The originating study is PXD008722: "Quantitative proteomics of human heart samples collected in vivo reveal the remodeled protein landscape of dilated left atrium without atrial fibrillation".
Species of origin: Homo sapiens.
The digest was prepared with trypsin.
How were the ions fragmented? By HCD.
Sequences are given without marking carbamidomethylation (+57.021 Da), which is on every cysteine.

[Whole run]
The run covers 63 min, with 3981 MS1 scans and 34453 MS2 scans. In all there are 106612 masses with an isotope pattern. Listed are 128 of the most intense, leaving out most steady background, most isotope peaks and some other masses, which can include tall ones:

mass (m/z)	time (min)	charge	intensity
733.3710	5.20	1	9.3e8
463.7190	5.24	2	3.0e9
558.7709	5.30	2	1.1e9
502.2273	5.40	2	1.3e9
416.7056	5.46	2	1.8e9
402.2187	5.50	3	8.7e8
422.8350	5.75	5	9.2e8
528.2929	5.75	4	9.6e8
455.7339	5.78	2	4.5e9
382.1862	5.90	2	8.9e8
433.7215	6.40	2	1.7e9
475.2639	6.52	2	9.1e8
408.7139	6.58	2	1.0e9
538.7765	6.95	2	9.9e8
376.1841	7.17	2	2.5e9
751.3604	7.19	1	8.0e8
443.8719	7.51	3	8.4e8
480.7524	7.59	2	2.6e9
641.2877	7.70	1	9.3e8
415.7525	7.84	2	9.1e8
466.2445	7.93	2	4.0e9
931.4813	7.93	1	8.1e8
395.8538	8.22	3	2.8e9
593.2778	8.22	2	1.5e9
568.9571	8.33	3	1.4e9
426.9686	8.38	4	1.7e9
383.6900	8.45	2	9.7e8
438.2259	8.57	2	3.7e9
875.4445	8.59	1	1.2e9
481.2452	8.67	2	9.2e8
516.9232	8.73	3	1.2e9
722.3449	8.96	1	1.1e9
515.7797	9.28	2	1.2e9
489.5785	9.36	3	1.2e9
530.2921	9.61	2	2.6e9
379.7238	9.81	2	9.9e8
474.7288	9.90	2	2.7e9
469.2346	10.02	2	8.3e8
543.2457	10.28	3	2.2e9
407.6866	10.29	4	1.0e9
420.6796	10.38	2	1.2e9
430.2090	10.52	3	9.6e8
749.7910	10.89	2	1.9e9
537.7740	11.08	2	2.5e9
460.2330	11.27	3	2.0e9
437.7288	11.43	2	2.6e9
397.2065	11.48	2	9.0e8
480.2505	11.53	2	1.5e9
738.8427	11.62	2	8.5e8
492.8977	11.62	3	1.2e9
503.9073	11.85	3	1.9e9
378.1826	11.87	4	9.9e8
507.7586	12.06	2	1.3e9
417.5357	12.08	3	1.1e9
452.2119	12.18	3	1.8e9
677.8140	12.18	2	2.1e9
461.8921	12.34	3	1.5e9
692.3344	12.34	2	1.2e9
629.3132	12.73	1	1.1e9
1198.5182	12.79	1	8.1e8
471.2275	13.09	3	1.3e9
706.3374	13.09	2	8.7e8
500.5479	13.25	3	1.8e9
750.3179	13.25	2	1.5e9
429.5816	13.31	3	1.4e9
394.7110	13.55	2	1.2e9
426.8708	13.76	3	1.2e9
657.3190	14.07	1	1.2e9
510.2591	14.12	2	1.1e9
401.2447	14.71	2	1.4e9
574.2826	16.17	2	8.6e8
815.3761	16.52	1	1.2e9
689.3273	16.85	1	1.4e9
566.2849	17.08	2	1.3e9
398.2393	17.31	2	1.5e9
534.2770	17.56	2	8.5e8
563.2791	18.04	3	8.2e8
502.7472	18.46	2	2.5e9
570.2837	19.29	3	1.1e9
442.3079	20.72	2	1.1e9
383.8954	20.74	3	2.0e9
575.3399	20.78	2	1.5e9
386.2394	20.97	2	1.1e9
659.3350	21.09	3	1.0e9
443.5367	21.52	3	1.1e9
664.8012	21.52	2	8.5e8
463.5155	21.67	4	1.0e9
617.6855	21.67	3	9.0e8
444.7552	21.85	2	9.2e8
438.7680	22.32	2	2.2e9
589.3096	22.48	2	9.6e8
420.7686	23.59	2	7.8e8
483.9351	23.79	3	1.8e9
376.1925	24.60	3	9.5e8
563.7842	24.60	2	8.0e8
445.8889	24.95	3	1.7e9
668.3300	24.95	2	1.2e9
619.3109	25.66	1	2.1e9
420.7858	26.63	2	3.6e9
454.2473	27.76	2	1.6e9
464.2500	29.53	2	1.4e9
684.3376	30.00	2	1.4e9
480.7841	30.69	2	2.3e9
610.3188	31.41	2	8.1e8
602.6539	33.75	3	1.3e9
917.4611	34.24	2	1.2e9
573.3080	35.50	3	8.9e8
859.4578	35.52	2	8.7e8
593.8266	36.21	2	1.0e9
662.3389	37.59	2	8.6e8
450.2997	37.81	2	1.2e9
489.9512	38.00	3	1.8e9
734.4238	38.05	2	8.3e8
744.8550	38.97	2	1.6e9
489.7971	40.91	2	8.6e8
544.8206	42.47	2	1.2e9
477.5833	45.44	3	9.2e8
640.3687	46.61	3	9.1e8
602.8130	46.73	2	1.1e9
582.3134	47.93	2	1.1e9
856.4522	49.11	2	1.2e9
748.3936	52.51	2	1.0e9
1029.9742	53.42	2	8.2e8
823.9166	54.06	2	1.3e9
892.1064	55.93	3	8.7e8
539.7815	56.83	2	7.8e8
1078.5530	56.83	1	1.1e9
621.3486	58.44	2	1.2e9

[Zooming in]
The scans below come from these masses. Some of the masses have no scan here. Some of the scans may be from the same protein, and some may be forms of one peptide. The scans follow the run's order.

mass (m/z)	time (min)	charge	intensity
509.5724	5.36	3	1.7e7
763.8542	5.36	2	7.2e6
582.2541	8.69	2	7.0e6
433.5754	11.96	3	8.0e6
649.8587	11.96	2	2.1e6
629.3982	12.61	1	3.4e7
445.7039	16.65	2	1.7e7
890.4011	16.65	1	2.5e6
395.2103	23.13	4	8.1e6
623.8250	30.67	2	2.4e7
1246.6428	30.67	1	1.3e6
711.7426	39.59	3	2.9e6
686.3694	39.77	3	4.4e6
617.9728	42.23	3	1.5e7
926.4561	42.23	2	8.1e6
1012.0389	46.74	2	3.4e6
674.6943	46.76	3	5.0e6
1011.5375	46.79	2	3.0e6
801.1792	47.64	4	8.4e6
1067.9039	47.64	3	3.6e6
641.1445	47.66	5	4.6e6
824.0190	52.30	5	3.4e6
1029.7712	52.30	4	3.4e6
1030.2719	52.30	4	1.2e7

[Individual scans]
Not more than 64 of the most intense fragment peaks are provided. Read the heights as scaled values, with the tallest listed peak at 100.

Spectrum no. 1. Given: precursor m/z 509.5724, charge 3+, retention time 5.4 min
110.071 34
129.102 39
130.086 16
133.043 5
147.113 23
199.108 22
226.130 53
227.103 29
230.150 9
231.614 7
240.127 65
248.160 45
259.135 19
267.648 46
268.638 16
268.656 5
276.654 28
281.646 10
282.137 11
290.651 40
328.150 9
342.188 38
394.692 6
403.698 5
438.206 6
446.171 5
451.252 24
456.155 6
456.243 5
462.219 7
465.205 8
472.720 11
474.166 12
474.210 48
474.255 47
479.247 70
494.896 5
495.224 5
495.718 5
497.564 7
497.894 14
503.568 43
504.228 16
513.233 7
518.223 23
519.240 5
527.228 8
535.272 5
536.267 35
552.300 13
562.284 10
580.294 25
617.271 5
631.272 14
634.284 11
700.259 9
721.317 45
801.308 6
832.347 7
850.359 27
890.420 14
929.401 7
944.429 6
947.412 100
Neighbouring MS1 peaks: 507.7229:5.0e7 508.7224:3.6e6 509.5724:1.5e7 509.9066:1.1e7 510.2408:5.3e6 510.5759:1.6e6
Sequence: RANHTPESCPETK
Reliability: 0.99
Ion assignments: 110.071 (imm H); 129.102 (y(1)-H2O); 130.086 (y(1)-NH3); 133.043 (imm C(cam)); 147.113 (y(1)); 199.108 (internal-TP); 227.103 (internal-PE); 230.150 (y(2)-H2O); 231.614 (b(4)-NH3^2); 240.127 (b(4)^2); 248.160 (y(2)); 281.646 (b(5)-H2O^2); 282.137 (b(5)-NH3^2); 290.651 (b(5)^2); 328.150 (internal-TPE); 342.188 (b(3)); 394.692 (b(7)-H2O^2); 403.698 (b(7)^2); 438.206 (b(8)-H2O^2); 451.252 (a(4)); 456.243 (y(4)-H2O); 462.219 (b(4)-NH3); 465.205 (y(8)-H2O^2); 474.166 (internal-PESC); 474.210 (y(8)^2); 474.255 (y(4)); 479.247 (b(4)); 503.568 (precursor-H2O^3); 518.223 (b(9)-H2O^2); 527.228 (b(9)^2); 552.300 (a(5)); 562.284 (b(5)-H2O); 580.294 (b(5)); 631.272 (b(11)-H2O^2); 634.284 (y(5)); 700.259 (internal-PESCPE); 721.317 (y(6)); 832.347 (y(7)-H2O); 850.359 (y(7)); 929.401 (y(8)-H2O); 947.412 (y(8))

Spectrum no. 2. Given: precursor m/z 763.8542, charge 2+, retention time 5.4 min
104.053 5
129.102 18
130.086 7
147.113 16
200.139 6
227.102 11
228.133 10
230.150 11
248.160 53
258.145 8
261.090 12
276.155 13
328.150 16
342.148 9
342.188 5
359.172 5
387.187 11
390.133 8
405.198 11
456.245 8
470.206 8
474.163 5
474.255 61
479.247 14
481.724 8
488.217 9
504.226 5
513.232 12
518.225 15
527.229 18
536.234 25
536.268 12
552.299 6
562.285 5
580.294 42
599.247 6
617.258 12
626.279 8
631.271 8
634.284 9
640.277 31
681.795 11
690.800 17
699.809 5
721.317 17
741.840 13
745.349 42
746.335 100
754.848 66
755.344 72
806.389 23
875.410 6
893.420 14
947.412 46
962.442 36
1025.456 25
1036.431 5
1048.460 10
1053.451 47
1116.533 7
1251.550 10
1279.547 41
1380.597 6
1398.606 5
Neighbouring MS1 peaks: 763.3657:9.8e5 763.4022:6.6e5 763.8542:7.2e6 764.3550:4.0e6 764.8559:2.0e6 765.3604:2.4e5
Same neutral mass as scan 1, in a different charge state and at about the same time. The peaks in common include that scan's b(5), b(9)^2, y(1), y(2), y(4), y(5), y(6) and y(8).
Sequence: RANHTPESCPETK
Reliability: 0.99
Ion assignments: 129.102 (y(1)-H2O); 130.086 (y(1)-NH3); 147.113 (y(1)); 227.102 (internal-PE); 230.150 (y(2)-H2O); 248.160 (y(2)); 328.150 (internal-TPE); 342.188 (b(3)); 456.245 (y(4)-H2O); 474.163 (internal-PESC); 474.255 (y(4)); 479.247 (b(4)); 518.225 (b(9)-H2O^2); 527.229 (b(9)^2); 552.299 (a(5)); 562.285 (b(5)-H2O); 580.294 (b(5)); 617.258 (y(5)-NH3); 631.271 (b(11)-H2O^2); 634.284 (y(5)); 640.277 (b(11)^2); 681.795 (b(12)-H2O^2); 690.800 (b(12)^2); 721.317 (y(6)); 754.848 (precursor-H2O^2); 755.344 (precursor-NH3^2); 806.389 (b(7)); 875.410 (b(8)-H2O); 893.420 (b(8)); 947.412 (y(8)); 1025.456 (a(9)); 1036.431 (b(9)-NH3); 1048.460 (y(9)); 1053.451 (b(9)); 1251.550 (a(11)); 1279.547 (b(11)); 1380.597 (b(12))

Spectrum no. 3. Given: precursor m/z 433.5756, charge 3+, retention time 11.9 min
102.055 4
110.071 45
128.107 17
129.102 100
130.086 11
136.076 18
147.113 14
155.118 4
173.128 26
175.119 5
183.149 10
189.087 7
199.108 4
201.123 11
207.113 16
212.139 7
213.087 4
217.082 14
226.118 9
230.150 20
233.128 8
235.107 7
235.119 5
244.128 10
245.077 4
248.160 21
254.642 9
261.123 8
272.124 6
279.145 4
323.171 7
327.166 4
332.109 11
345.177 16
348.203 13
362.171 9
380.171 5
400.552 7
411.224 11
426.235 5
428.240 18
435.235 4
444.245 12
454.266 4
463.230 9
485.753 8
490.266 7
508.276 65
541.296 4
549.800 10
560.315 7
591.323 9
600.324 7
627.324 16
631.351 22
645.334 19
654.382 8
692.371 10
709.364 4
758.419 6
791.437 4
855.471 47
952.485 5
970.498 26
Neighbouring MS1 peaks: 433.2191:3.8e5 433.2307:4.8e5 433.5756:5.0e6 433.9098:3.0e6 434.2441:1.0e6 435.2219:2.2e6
Sequence: VTKDPIHPYTK
Reliability: 0.99
Ion assignments: 110.071 (imm H); 129.102 (y(1)-H2O); 130.086 (y(1)-NH3); 136.076 (imm Y); 147.113 (y(1)); 173.128 (a(2)); 201.123 (b(2)); 213.087 (internal-DP); 230.150 (y(2)-H2O); 233.128 (internal-PY-CO); 235.119 (internal-HP); 244.128 (internal-KD); 248.160 (y(2)); 254.642 (y(4)^2); 261.123 (internal-PY); 323.171 (y(5)^2); 327.166 (internal-TKD-H2O); 345.177 (internal-TKD); 348.203 (internal-PIH); 362.171 (internal-PYT); 400.552 (y(10)^3); 411.224 (y(3)); 426.235 (b(4)-H2O); 428.240 (y(7)^2); 444.245 (b(4)); 454.266 (internal-KDPI); 463.230 (internal-DPIH); 485.753 (y(8)^2); 490.266 (y(4)-H2O); 508.276 (y(4)); 541.296 (b(5)); 549.800 (y(9)^2); 591.323 (y(10)-H2O^2); 600.324 (y(10)^2); 627.324 (y(5)-H2O); 645.334 (y(5)); 654.382 (b(6)); 709.364 (internal-PIHPYT); 758.419 (y(6)); 791.437 (b(7)); 855.471 (y(7)); 952.485 (y(8)-H2O); 970.498 (y(8))

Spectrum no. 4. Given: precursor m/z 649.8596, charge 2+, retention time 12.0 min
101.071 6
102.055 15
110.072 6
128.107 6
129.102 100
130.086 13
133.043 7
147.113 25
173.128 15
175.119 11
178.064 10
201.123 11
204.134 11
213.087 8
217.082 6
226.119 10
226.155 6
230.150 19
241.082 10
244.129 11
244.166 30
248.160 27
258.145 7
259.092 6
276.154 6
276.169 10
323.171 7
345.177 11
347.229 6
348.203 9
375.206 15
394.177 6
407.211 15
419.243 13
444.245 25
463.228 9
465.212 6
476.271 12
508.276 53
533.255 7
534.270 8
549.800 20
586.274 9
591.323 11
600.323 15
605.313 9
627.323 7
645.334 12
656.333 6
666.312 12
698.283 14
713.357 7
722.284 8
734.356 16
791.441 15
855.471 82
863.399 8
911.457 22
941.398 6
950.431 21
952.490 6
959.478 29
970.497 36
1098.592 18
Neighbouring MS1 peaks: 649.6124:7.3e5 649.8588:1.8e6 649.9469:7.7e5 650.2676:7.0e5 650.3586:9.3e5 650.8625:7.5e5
The same neutral mass as scan 3, at another charge and at about the same time. Shared peaks include scan 3's y(2), y(4), y(5), y(5)^2, y(7), y(8), y(9)^2 and y(10)^2.
Sequence: VTKDPIHPYTK
Reliability: 0.99
Ion assignments: 110.072 (imm H); 129.102 (y(1)-H2O); 130.086 (y(1)-NH3); 147.113 (y(1)); 173.128 (a(2)); 201.123 (b(2)); 213.087 (internal-DP); 230.150 (y(2)-H2O); 244.129 (internal-KD); 248.160 (y(2)); 323.171 (y(5)^2); 345.177 (internal-TKD); 348.203 (internal-PIH); 444.245 (b(4)); 463.228 (internal-DPIH); 508.276 (y(4)); 549.800 (y(9)^2); 591.323 (y(10)-H2O^2); 600.323 (y(10)^2); 627.323 (y(5)-H2O); 645.334 (y(5)); 791.441 (b(7)); 855.471 (y(7)); 952.490 (y(8)-H2O); 970.497 (y(8)); 1098.592 (y(9))

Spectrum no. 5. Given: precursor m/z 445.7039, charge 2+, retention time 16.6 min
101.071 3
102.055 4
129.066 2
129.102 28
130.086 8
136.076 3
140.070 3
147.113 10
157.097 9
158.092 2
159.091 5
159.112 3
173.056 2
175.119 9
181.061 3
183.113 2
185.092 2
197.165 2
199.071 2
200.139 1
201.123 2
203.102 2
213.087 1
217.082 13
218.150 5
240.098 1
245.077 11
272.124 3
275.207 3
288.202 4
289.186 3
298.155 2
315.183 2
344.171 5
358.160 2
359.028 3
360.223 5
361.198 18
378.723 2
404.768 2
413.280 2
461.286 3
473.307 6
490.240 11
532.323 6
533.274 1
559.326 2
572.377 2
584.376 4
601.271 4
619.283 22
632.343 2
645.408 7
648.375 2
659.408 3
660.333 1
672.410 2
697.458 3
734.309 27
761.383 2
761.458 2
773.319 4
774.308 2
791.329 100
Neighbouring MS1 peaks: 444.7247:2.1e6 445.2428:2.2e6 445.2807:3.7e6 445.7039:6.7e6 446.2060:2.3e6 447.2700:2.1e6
Sequence: VGDEEWR
Reliability: 0.99
Ion assignments: 102.055 (imm E); 129.102 (a(2)); 157.097 (b(2)); 158.092 (y(1)-NH3); 159.091 (imm W); 173.056 (internal-GD); 175.119 (y(1)); 217.082 (internal-DE-CO); 245.077 (internal-DE); 272.124 (b(3)); 344.171 (y(2)-NH3); 361.198 (y(2)); 490.240 (y(3)); 601.271 (y(4)-H2O); 619.283 (y(4)); 734.309 (y(5)); 773.319 (y(6)-H2O); 774.308 (y(6)-NH3); 791.329 (y(6))
Looks chimeric with: KLM(ox)VALAK [z=2] - 147.113 (y(1)); 218.150 (y(2)); 559.326 (b(5)); 648.375 (y(6)); 672.410 (b(6)); 761.458 (y(7))

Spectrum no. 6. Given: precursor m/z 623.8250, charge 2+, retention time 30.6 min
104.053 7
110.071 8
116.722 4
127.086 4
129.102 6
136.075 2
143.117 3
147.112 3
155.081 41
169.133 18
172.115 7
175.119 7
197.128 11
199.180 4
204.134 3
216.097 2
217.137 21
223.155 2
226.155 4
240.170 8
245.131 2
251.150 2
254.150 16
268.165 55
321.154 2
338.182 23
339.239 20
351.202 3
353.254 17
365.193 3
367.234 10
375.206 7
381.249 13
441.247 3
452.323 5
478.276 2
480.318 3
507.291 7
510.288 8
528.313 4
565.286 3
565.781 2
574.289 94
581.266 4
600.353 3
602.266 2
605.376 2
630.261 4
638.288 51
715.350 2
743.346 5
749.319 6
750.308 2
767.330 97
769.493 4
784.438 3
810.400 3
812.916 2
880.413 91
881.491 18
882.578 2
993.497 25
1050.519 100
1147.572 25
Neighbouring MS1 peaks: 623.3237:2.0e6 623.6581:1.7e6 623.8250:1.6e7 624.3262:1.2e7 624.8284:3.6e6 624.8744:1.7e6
Sequence: VPGLIEGNEYR
Reliability: 0.99
Ion assignments: 127.086 (internal-PG-CO); 136.075 (imm Y); 155.081 (internal-PG); 169.133 (a(2)); 175.119 (y(1)); 197.128 (b(2)); 226.155 (a(3)); 254.150 (b(3)); 268.165 (internal-PGL); 321.154 (y(2)-NH3); 338.182 (y(2)); 339.239 (a(4)); 367.234 (b(4)); 381.249 (internal-PGLI); 452.323 (a(5)); 480.318 (b(5)); 510.288 (internal-PGLIE); 565.286 (y(10)-H2O^2); 565.781 (y(10)-NH3^2); 574.289 (y(10)^2); 581.266 (y(4)); 638.288 (y(5)); 749.319 (y(6)-H2O); 750.308 (y(6)-NH3); 767.330 (y(6)); 880.413 (y(7)); 993.497 (y(8)); 1050.519 (y(9)); 1147.572 (y(10))
Looks chimeric with: MLNTNYHLPPSPKPMK [z=3] - 147.112 (y(1)); 245.131 (b(2)); 375.206 (y(3)); 600.353 (y(5)); 784.438 (y(7)); 881.491 (y(8))

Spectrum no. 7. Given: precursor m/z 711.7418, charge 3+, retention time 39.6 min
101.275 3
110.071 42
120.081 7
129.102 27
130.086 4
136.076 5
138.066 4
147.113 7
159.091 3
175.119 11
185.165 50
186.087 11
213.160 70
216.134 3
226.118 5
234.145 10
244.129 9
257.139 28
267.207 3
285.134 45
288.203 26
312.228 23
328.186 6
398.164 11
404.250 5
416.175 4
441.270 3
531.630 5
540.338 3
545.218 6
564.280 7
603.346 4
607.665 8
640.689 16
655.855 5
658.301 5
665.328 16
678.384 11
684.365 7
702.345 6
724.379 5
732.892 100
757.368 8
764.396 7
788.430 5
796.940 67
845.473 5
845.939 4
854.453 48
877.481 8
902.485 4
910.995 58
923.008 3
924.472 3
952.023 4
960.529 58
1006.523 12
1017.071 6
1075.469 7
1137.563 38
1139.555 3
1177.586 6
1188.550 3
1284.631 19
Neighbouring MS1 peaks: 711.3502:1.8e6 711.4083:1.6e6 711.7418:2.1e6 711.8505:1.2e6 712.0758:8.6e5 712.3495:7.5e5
Sequence: VLVLDKPGPPRDLEVSEIR as its M+1 isotope
Reliability: 0.99
Ion assignments: 175.119 (y(1)); 185.165 (a(2)); 213.160 (b(2)); 244.129 (y(4)-NH3^2); 288.203 (y(2)); 312.228 (b(3)); 328.186 (internal-VLD); 441.270 (internal-LVLD); 540.338 (b(5)); 603.346 (y(5)); 607.665 (y(16)^3); 640.689 (y(17)^3); 655.855 (y(11)^2); 678.384 (y(18)^3); 684.365 (y(12)^2); 724.379 (y(13)-NH3^2); 732.892 (y(13)^2); 788.430 (y(14)-NH3^2); 796.940 (y(14)^2); 845.473 (y(7)); 845.939 (y(15)-NH3^2); 854.453 (y(15)^2); 902.485 (y(16)-NH3^2); 910.995 (y(16)^2); 923.008 (b(17)^2); 952.023 (y(17)-NH3^2); 960.529 (y(17)^2); 1017.071 (y(18)^2)

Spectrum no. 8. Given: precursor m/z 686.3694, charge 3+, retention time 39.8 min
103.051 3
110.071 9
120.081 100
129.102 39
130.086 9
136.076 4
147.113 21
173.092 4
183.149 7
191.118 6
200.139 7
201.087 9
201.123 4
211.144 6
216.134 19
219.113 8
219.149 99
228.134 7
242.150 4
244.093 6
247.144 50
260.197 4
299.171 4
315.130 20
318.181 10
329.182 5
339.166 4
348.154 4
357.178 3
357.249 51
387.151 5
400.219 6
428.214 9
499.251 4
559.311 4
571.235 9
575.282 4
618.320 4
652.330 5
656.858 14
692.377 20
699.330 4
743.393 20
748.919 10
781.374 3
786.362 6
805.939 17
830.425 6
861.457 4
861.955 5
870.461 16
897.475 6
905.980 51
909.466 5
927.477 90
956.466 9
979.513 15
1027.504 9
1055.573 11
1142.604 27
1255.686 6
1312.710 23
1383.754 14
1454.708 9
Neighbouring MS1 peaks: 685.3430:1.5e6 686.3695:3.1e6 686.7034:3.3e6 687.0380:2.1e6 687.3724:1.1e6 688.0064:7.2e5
Sequence: VFAENLAGLSKPSPSSDPIK
Reliability: 0.99
Ion assignments: 120.081 (imm F); 129.102 (y(1)-H2O); 130.086 (y(1)-NH3); 147.113 (y(1)); 173.092 (internal-AE-CO); 183.149 (internal-PI-CO); 191.118 (internal-FA-CO); 200.139 (internal-NL-CO); 201.087 (internal-AE); 201.123 (internal-LS); 211.144 (internal-PI); 216.134 (internal-SK); 219.113 (internal-FA); 219.149 (a(2)); 228.134 (internal-NL); 242.150 (internal-LAG); 244.093 (internal-EN); 247.144 (b(2)); 260.197 (y(2)); 299.171 (internal-NLA); 315.130 (internal-AEN); 318.181 (b(3)); 329.182 (internal-AGLS); 339.166 (internal-ENL-H2O); 348.154 (internal-FAE); 357.178 (internal-ENL); 357.249 (y(3)); 387.151 (internal-PSSD); 400.219 (internal-SKPS); 428.214 (internal-AENL); 559.311 (y(5)); 571.235 (internal-PSPSSD); 656.858 (y(13)^2); 692.377 (y(14)^2); 743.393 (y(7)); 748.919 (y(15)^2); 805.939 (y(16)^2); 830.425 (y(8)); 861.457 (y(17)-H2O^2); 861.955 (y(17)-NH3^2); 870.461 (y(17)^2); 897.475 (b(9)-H2O); 905.980 (y(18)^2); 909.466 (y(9)-H2O); 927.477 (y(9)); 979.513 (y(19)^2); 1055.573 (y(10)); 1142.604 (y(11)); 1255.686 (y(12)); 1312.710 (y(13)); 1383.754 (y(14))

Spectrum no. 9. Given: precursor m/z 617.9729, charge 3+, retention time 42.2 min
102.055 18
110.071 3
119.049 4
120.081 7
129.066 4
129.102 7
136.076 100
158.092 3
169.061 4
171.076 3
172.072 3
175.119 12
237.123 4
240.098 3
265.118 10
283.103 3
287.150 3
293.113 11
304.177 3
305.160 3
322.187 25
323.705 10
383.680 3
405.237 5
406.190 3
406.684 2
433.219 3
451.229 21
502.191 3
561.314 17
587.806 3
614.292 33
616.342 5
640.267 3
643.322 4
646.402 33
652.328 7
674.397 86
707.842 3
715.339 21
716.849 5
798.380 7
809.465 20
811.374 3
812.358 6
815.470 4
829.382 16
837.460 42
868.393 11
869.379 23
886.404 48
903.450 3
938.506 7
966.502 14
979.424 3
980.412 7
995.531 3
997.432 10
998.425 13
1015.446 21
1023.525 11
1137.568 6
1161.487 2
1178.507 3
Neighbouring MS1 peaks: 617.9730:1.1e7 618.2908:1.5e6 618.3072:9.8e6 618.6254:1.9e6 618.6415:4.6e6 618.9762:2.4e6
Sequence: FRVTGLYEGNTYEFR
Reliability: 0.99
Ion assignments: 102.055 (imm E); 120.081 (imm F); 136.076 (imm Y); 158.092 (y(1)-NH3); 172.072 (internal-GN); 175.119 (y(1)); 237.123 (internal-TY-CO); 265.118 (internal-TY); 287.150 (b(2)-NH3); 293.113 (internal-YE); 304.177 (b(2)); 305.160 (y(2)-NH3); 322.187 (y(2)); 406.190 (y(6)-H2O^2); 406.684 (y(6)-NH3^2); 433.219 (y(3)-H2O); 451.229 (y(3)); 561.314 (b(5)); 614.292 (y(4)); 646.402 (a(6)); 674.397 (b(6)); 715.339 (y(5)); 809.465 (a(7)); 811.374 (y(6)-H2O); 812.358 (y(6)-NH3); 829.382 (y(6)); 837.460 (b(7)); 868.393 (y(7)-H2O); 869.379 (y(7)-NH3); 886.404 (y(7)); 938.506 (a(8)); 966.502 (b(8)); 995.531 (a(9)); 997.432 (y(8)-H2O); 998.425 (y(8)-NH3); 1015.446 (y(8)); 1023.525 (b(9)); 1137.568 (b(10)); 1161.487 (y(9)-NH3); 1178.507 (y(9))

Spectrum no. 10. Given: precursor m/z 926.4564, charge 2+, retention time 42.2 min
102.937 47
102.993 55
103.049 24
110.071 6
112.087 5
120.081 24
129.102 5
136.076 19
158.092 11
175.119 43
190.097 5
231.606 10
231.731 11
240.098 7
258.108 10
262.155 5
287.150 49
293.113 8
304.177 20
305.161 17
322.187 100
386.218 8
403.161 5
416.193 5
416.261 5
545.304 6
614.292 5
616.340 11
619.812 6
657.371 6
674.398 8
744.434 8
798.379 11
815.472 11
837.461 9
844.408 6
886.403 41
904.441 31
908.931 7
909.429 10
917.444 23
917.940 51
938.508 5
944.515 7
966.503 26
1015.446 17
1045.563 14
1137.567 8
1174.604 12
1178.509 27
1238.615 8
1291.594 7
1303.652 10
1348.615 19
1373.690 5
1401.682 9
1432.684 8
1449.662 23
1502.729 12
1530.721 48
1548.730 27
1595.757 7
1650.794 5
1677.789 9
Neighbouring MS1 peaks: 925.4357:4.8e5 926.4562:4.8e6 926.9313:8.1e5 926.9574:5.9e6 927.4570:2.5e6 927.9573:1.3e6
The same neutral mass as scan 9, in a different charge state and at about the same time. Recurring here: that scan's b(8), b(10), y(1), y(2), y(4), y(7), y(8) and y(9).
Sequence: FRVTGLYEGNTYEFR
Reliability: 0.99
Ion assignments: 112.087 (imm R-NH3); 120.081 (imm F); 136.076 (imm Y); 158.092 (y(1)-NH3); 175.119 (y(1)); 287.150 (b(2)-NH3); 293.113 (internal-YE); 304.177 (b(2)); 305.161 (y(2)-NH3); 322.187 (y(2)); 386.218 (b(3)-NH3); 614.292 (y(4)); 619.812 (b(11)^2); 657.371 (b(6)-NH3); 674.398 (b(6)); 837.461 (b(7)); 844.408 (y(14)-NH3^2); 886.403 (y(7)); 917.444 (precursor-H2O^2); 917.940 (precursor-NH3^2); 938.508 (a(8)); 966.503 (b(8)); 1015.446 (y(8)); 1137.567 (b(10)); 1178.509 (y(9)); 1238.615 (b(11)); 1291.594 (y(10)); 1348.615 (y(11)); 1373.690 (a(12)); 1401.682 (b(12)); 1449.662 (y(12)); 1502.729 (a(13)); 1530.721 (b(13)); 1548.730 (y(13)); 1677.789 (b(14))

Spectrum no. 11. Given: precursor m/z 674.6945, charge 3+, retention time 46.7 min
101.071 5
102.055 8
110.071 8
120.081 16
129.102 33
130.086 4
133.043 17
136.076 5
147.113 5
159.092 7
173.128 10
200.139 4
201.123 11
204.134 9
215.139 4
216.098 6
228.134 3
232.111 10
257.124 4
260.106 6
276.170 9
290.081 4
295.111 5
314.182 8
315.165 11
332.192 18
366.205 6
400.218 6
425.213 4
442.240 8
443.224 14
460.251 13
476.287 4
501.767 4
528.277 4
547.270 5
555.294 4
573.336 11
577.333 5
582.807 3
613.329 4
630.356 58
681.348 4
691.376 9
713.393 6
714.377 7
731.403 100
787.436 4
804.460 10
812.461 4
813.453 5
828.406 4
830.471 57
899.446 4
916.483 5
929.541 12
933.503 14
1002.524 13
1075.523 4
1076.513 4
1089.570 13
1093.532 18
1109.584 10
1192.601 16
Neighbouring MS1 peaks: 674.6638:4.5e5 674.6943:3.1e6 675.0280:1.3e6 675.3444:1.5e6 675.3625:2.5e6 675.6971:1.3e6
Sequence: FKTVTNLECVVTGLQQGK
Reliability: 0.98
Ion assignments: 101.071 (imm Q); 102.055 (imm E); 120.081 (imm F); 129.102 (y(1)-H2O); 130.086 (y(1)-NH3); 133.043 (imm C(cam)); 147.113 (y(1)); 173.128 (internal-TV-CO); 200.139 (internal-NL-CO); 201.123 (internal-TV); 204.134 (y(2)); 216.098 (internal-TN); 228.134 (internal-NL); 232.111 (internal-CV-CO); 257.124 (internal-QQ); 260.106 (internal-CV); 276.170 (b(2)); 290.081 (internal-EC); 314.182 (y(3)-H2O); 315.165 (y(3)-NH3); 332.192 (y(3)); 366.205 (y(7)^2); 400.218 (internal-TGLQ); 442.240 (y(4)-H2O); 443.224 (y(4)-NH3); 460.251 (y(4)); 476.287 (b(4)); 547.270 (b(9)^2); 573.336 (y(5)); 577.333 (b(5)); 613.329 (y(6)-NH3); 630.356 (y(6)); 691.376 (b(6)); 713.393 (y(7)-H2O); 714.377 (y(7)-NH3); 731.403 (y(7)); 787.436 (b(7)-NH3); 804.460 (b(7)); 812.461 (y(8)-H2O); 830.471 (y(8)); 916.483 (b(8)-NH3); 929.541 (y(9)); 933.503 (b(8)); 1075.523 (b(9)-H2O); 1076.513 (b(9)-NH3); 1089.570 (y(10)); 1093.532 (b(9)); 1192.601 (b(10))

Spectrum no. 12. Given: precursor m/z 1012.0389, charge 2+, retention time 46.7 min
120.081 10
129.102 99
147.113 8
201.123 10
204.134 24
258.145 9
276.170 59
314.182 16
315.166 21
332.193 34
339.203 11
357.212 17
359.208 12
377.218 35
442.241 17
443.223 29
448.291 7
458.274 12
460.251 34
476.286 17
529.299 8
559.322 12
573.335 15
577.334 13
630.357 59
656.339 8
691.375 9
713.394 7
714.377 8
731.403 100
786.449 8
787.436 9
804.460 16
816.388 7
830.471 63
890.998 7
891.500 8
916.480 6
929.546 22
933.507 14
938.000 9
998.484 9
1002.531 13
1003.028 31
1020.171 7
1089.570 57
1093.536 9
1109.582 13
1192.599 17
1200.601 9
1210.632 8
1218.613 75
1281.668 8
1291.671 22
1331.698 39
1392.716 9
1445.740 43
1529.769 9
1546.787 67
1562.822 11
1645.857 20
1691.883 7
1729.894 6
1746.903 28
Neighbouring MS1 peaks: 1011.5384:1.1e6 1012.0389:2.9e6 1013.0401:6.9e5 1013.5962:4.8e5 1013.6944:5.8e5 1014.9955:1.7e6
Sequence: FKTVTNLECVVTGLQQGK as its M+1 isotope
Reliability: 0.99
Ion assignments: 120.081 (imm F); 129.102 (y(1)-H2O); 147.113 (y(1)); 201.123 (internal-TV); 204.134 (y(2)); 258.145 (internal-VTG); 276.170 (b(2)); 314.182 (y(3)-H2O); 315.166 (y(3)-NH3); 332.193 (y(3)); 357.212 (internal-VVTG); 359.208 (b(3)-H2O); 377.218 (b(3)); 442.241 (y(4)-H2O); 443.223 (y(4)-NH3); 448.291 (a(4)); 458.274 (b(4)-H2O); 460.251 (y(4)); 476.286 (b(4)); 559.322 (b(5)-H2O); 573.335 (y(5)); 577.334 (b(5)); 630.357 (y(6)); 691.375 (b(6)); 713.394 (y(7)-H2O); 714.377 (y(7)-NH3); 731.403 (y(7)); 786.449 (b(7)-H2O); 787.436 (b(7)-NH3); 804.460 (b(7)); 830.471 (y(8)); 916.480 (b(8)-NH3); 929.546 (y(9)); 933.507 (b(8)); 938.000 (y(17)^2); 1002.531 (precursor-H2O^2); 1003.028 (precursor-NH3^2); 1089.570 (y(10)); 1093.536 (b(9)); 1192.599 (b(10)); 1200.601 (y(11)-H2O); 1218.613 (y(11)); 1291.671 (b(11)); 1331.698 (y(12)); 1392.716 (b(12)); 1445.740 (y(13)); 1529.769 (y(14)-NH3); 1546.787 (y(14)); 1562.822 (b(14)); 1645.857 (y(15)); 1746.903 (y(16))

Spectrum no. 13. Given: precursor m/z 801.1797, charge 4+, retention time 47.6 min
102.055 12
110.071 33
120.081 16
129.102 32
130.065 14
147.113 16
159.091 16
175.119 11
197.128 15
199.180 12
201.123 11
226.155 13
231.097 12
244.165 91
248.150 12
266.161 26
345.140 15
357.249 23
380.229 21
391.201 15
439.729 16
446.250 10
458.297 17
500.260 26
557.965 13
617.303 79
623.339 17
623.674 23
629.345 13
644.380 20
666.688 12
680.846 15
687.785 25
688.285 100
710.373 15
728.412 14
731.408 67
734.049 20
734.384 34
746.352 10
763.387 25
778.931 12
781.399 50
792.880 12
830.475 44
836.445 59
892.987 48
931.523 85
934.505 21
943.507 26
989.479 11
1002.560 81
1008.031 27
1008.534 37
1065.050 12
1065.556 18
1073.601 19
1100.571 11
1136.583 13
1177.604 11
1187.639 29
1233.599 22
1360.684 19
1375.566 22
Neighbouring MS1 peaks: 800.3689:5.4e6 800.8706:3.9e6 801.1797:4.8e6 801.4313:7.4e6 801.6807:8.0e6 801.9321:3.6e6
Sequence: HKFSPPSPPGKPVVTDITENAATVSWTLPK
Reliability: 0.99
Ion assignments: 102.055 (imm E); 110.071 (imm H); 120.081 (imm F); 129.102 (y(1)-H2O); 147.113 (y(1)); 159.091 (imm W); 197.128 (internal-PV); 201.123 (internal-VT); 226.155 (y(2)-H2O); 231.097 (internal-TE); 244.165 (y(2)); 248.150 (b(2)-H2O); 266.161 (b(2)); 345.140 (internal-TEN); 357.249 (y(3)); 380.229 (internal-PPGK); 391.201 (b(7)^2); 439.729 (b(8)^2); 458.297 (y(4)); 500.260 (b(4)); 557.965 (b(16)^3); 629.345 (b(12)^2); 644.380 (y(5)); 710.373 (b(20)^3); 728.412 (b(14)^2); 731.408 (y(6)); 734.049 (b(21)^3); 734.384 (b(21)^3 isotope); 763.387 (b(7)-H2O); 778.931 (b(15)^2); 781.399 (b(7)); 830.475 (y(7)); 836.445 (b(16)^2); 892.987 (b(17)^2); 931.523 (y(8)); 934.505 (b(18)-H2O^2); 943.507 (b(18)^2); 1002.560 (y(9)); 1008.031 (b(19)^2); 1008.534 (b(19)^2 isotope); 1065.050 (b(20)^2); 1065.556 (b(20)^2 isotope); 1073.601 (y(10)); 1100.571 (b(21)^2); 1177.604 (b(23)-H2O^2); 1187.639 (y(11))

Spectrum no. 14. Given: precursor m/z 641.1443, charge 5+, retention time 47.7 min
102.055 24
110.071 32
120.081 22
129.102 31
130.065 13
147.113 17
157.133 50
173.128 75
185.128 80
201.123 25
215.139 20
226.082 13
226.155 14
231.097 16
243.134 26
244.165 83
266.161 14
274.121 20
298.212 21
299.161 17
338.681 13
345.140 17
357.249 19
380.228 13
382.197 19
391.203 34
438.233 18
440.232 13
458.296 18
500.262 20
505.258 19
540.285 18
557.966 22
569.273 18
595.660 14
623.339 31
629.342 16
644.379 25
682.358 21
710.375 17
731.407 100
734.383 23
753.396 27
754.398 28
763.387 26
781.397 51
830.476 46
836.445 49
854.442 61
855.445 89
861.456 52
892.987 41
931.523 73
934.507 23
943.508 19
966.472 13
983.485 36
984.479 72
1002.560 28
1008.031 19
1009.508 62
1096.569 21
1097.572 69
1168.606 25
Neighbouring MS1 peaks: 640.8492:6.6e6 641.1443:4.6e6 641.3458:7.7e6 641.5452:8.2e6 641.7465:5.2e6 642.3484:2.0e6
The same neutral mass as scan 13, in a different charge state and at about the same time. Shared peaks include that scan's y(2), y(3), y(4), y(5), y(6), y(7), y(8) and y(9).
Sequence: HKFSPPSPPGKPVVTDITENAATVSWTLPK
Reliability: 0.99
Ion assignments: 102.055 (imm E); 110.071 (imm H); 120.081 (imm F); 129.102 (y(1)-H2O); 147.113 (y(1)); 173.128 (internal-VT-CO); 201.123 (internal-VT); 215.139 (internal-IT); 226.155 (y(2)-H2O); 231.097 (internal-TE); 244.165 (y(2)); 266.161 (b(2)); 299.161 (b(5)^2); 338.681 (b(6)-H2O^2); 345.140 (internal-TEN); 357.249 (y(3)); 380.228 (internal-PPGK); 382.197 (b(7)-H2O^2); 391.203 (b(7)^2); 458.296 (y(4)); 500.262 (b(4)); 557.966 (b(16)^3); 595.660 (b(17)^3); 629.342 (b(12)^2); 644.379 (y(5)); 710.375 (b(20)^3); 731.407 (y(6)); 763.387 (b(7)-H2O); 781.397 (b(7)); 830.476 (y(7)); 836.445 (b(16)^2); 892.987 (b(17)^2); 931.523 (y(8)); 934.507 (b(18)-H2O^2); 943.508 (b(18)^2); 1002.560 (y(9)); 1008.031 (b(19)^2)
Looks chimeric with: LALETALMYGAK [z=2] - 185.128 (b(2)); 298.212 (b(3)); 438.233 (y(4)); 569.273 (y(5)); 682.358 (y(6)); 753.396 (y(7)); 854.442 (y(8)); 983.485 (y(9)); 1096.569 (y(10))

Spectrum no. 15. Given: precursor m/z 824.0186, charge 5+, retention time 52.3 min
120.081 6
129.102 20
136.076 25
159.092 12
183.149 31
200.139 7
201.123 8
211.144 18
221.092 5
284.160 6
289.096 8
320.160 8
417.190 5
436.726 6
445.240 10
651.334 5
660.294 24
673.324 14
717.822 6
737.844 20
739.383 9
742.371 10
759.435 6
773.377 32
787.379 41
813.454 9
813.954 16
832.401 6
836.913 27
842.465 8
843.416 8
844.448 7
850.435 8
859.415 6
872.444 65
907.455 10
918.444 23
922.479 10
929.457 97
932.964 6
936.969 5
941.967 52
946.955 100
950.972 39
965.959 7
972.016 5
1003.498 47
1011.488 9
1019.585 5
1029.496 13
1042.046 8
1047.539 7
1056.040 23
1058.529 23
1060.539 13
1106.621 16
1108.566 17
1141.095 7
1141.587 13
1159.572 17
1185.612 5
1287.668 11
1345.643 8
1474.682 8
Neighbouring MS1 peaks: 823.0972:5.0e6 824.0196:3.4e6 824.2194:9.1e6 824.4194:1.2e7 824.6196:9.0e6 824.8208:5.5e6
Sequence: SRETADLVWTKPLSDGGSPILGYVVECQKPGTAQWNR
Reliability: 0.99
Ion assignments: 136.076 (imm Y); 159.092 (imm W); 183.149 (internal-PL-CO); 201.123 (internal-LS); 211.144 (internal-PL); 221.092 (internal-GY); 289.096 (internal-CQ); 320.160 (internal-GYV); 417.190 (internal-CQK); 436.726 (b(8)^2); 660.294 (b(6)); 673.324 (y(11)^2); 737.844 (y(12)^2); 739.383 (y(19)^3); 773.377 (b(7)); 787.379 (y(13)^2); 832.401 (y(7)); 836.913 (y(14)^2); 844.448 (a(8)); 850.435 (b(15)^2); 872.444 (b(8)); 907.455 (b(17)^2); 918.444 (y(15)^2); 929.457 (y(8)); 941.967 (b(18)-H2O^2); 946.955 (y(16)^2); 950.972 (b(18)^2); 1003.498 (y(17)^2); 1056.040 (b(20)^2); 1058.529 (b(9)); 1108.566 (y(19)^2); 1141.095 (b(22)^2); 1141.587 (b(22)^2 isotope); 1159.572 (b(10)); 1185.612 (y(10)); 1287.668 (b(11)); 1345.643 (y(11)); 1474.682 (y(12))

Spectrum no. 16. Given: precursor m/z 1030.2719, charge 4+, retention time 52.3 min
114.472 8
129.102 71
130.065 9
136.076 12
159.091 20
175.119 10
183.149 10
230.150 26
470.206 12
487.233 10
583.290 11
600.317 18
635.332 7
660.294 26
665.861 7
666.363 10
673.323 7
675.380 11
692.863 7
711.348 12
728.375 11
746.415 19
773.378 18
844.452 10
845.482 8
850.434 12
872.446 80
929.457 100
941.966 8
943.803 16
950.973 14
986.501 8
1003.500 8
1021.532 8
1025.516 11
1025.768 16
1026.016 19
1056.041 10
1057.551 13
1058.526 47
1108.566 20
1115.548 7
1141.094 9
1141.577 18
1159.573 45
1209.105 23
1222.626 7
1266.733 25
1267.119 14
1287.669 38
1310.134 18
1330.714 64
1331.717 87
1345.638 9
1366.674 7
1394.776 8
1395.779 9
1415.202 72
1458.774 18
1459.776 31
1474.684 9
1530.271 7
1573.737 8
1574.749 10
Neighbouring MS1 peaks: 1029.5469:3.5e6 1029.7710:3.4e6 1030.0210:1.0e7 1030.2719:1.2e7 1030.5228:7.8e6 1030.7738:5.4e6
Sequence: SRETADLVWTKPLSDGGSPILGYVVECQKPGTAQWNR as its M+2 isotope
Reliability: 0.99
Ion assignments: 136.076 (imm Y); 159.091 (imm W); 175.119 (y(1)); 230.150 (internal-TK); 487.233 (internal-TAQW); 635.332 (b(11)-H2O^2); 660.294 (b(6)); 673.323 (y(11)^2); 692.863 (b(12)^2); 773.378 (b(7)); 844.452 (a(8)); 850.434 (b(15)^2); 872.446 (b(8)); 929.457 (y(8)); 941.966 (b(18)-H2O^2); 943.803 (y(26)^3); 950.973 (b(18)^2); 986.501 (y(27)^3); 1003.500 (y(17)^2); 1025.516 (precursor-NH3^4); 1025.768 (precursor-NH3^4 isotope); 1026.016 (precursor-NH3^4 2nd isotope); 1056.041 (b(20)^2); 1057.551 (y(9)); 1058.526 (b(9)); 1108.566 (y(19)^2); 1141.094 (b(22)^2); 1159.573 (b(10)); 1209.105 (y(22)^2); 1222.626 (b(23)^2); 1287.669 (b(11)); 1310.134 (y(24)^2); 1345.638 (y(11)); 1366.674 (y(25)^2); 1415.202 (y(26)^2); 1474.684 (y(12)); 1530.271 (b(28)^2)

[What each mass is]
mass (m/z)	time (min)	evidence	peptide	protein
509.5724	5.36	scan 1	RANHTPESCPETK	TTN
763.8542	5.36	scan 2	RANHTPESCPETK	TTN
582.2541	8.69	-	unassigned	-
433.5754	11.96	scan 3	VTKDPIHPYTK	TTN
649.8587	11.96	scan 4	VTKDPIHPYTK	TTN
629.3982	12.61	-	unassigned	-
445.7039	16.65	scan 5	VGDEEWR	TTN
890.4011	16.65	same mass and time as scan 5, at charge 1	VGDEEWR	TTN
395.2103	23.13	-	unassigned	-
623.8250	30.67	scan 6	VPGLIEGNEYR	TTN
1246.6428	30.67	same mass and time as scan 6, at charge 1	VPGLIEGNEYR	TTN
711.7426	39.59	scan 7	VLVLDKPGPPRDLEVSEIR as its M+1 isotope	TTN
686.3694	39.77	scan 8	VFAENLAGLSKPSPSSDPIK	TTN
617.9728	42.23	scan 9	FRVTGLYEGNTYEFR	TTN
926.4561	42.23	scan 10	FRVTGLYEGNTYEFR	TTN
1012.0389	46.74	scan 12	FKTVTNLECVVTGLQQGK as its M+1 isotope	TTN
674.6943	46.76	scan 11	FKTVTNLECVVTGLQQGK	TTN
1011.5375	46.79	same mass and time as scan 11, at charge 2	FKTVTNLECVVTGLQQGK	TTN
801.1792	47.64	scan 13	HKFSPPSPPGKPVVTDITENAATVSWTLPK	TTN
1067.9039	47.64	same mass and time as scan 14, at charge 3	HKFSPPSPPGKPVVTDITENAATVSWTLPK	TTN
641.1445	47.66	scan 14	HKFSPPSPPGKPVVTDITENAATVSWTLPK	TTN
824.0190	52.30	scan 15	SRETADLVWTKPLSDGGSPILGYVVECQKPGTAQWNR	TTN
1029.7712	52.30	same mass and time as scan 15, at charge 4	SRETADLVWTKPLSDGGSPILGYVVECQKPGTAQWNR	TTN
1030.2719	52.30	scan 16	SRETADLVWTKPLSDGGSPILGYVVECQKPGTAQWNR as its M+2 isotope	TTN

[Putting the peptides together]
- Scans 1, 2, 3, 4, 5, 6, 7, 8, 9, 10, 11, 12, 13, 14, 15 and 16: 10 peptides of Titin (TTN, Q8WZ42). These scans cover residues 17987-17997, 18081-18100, 18231-18249, 18386-18403, 18626-18655, 18689-18723, 18743-18779 and 18793-18803 of its 34350 residues.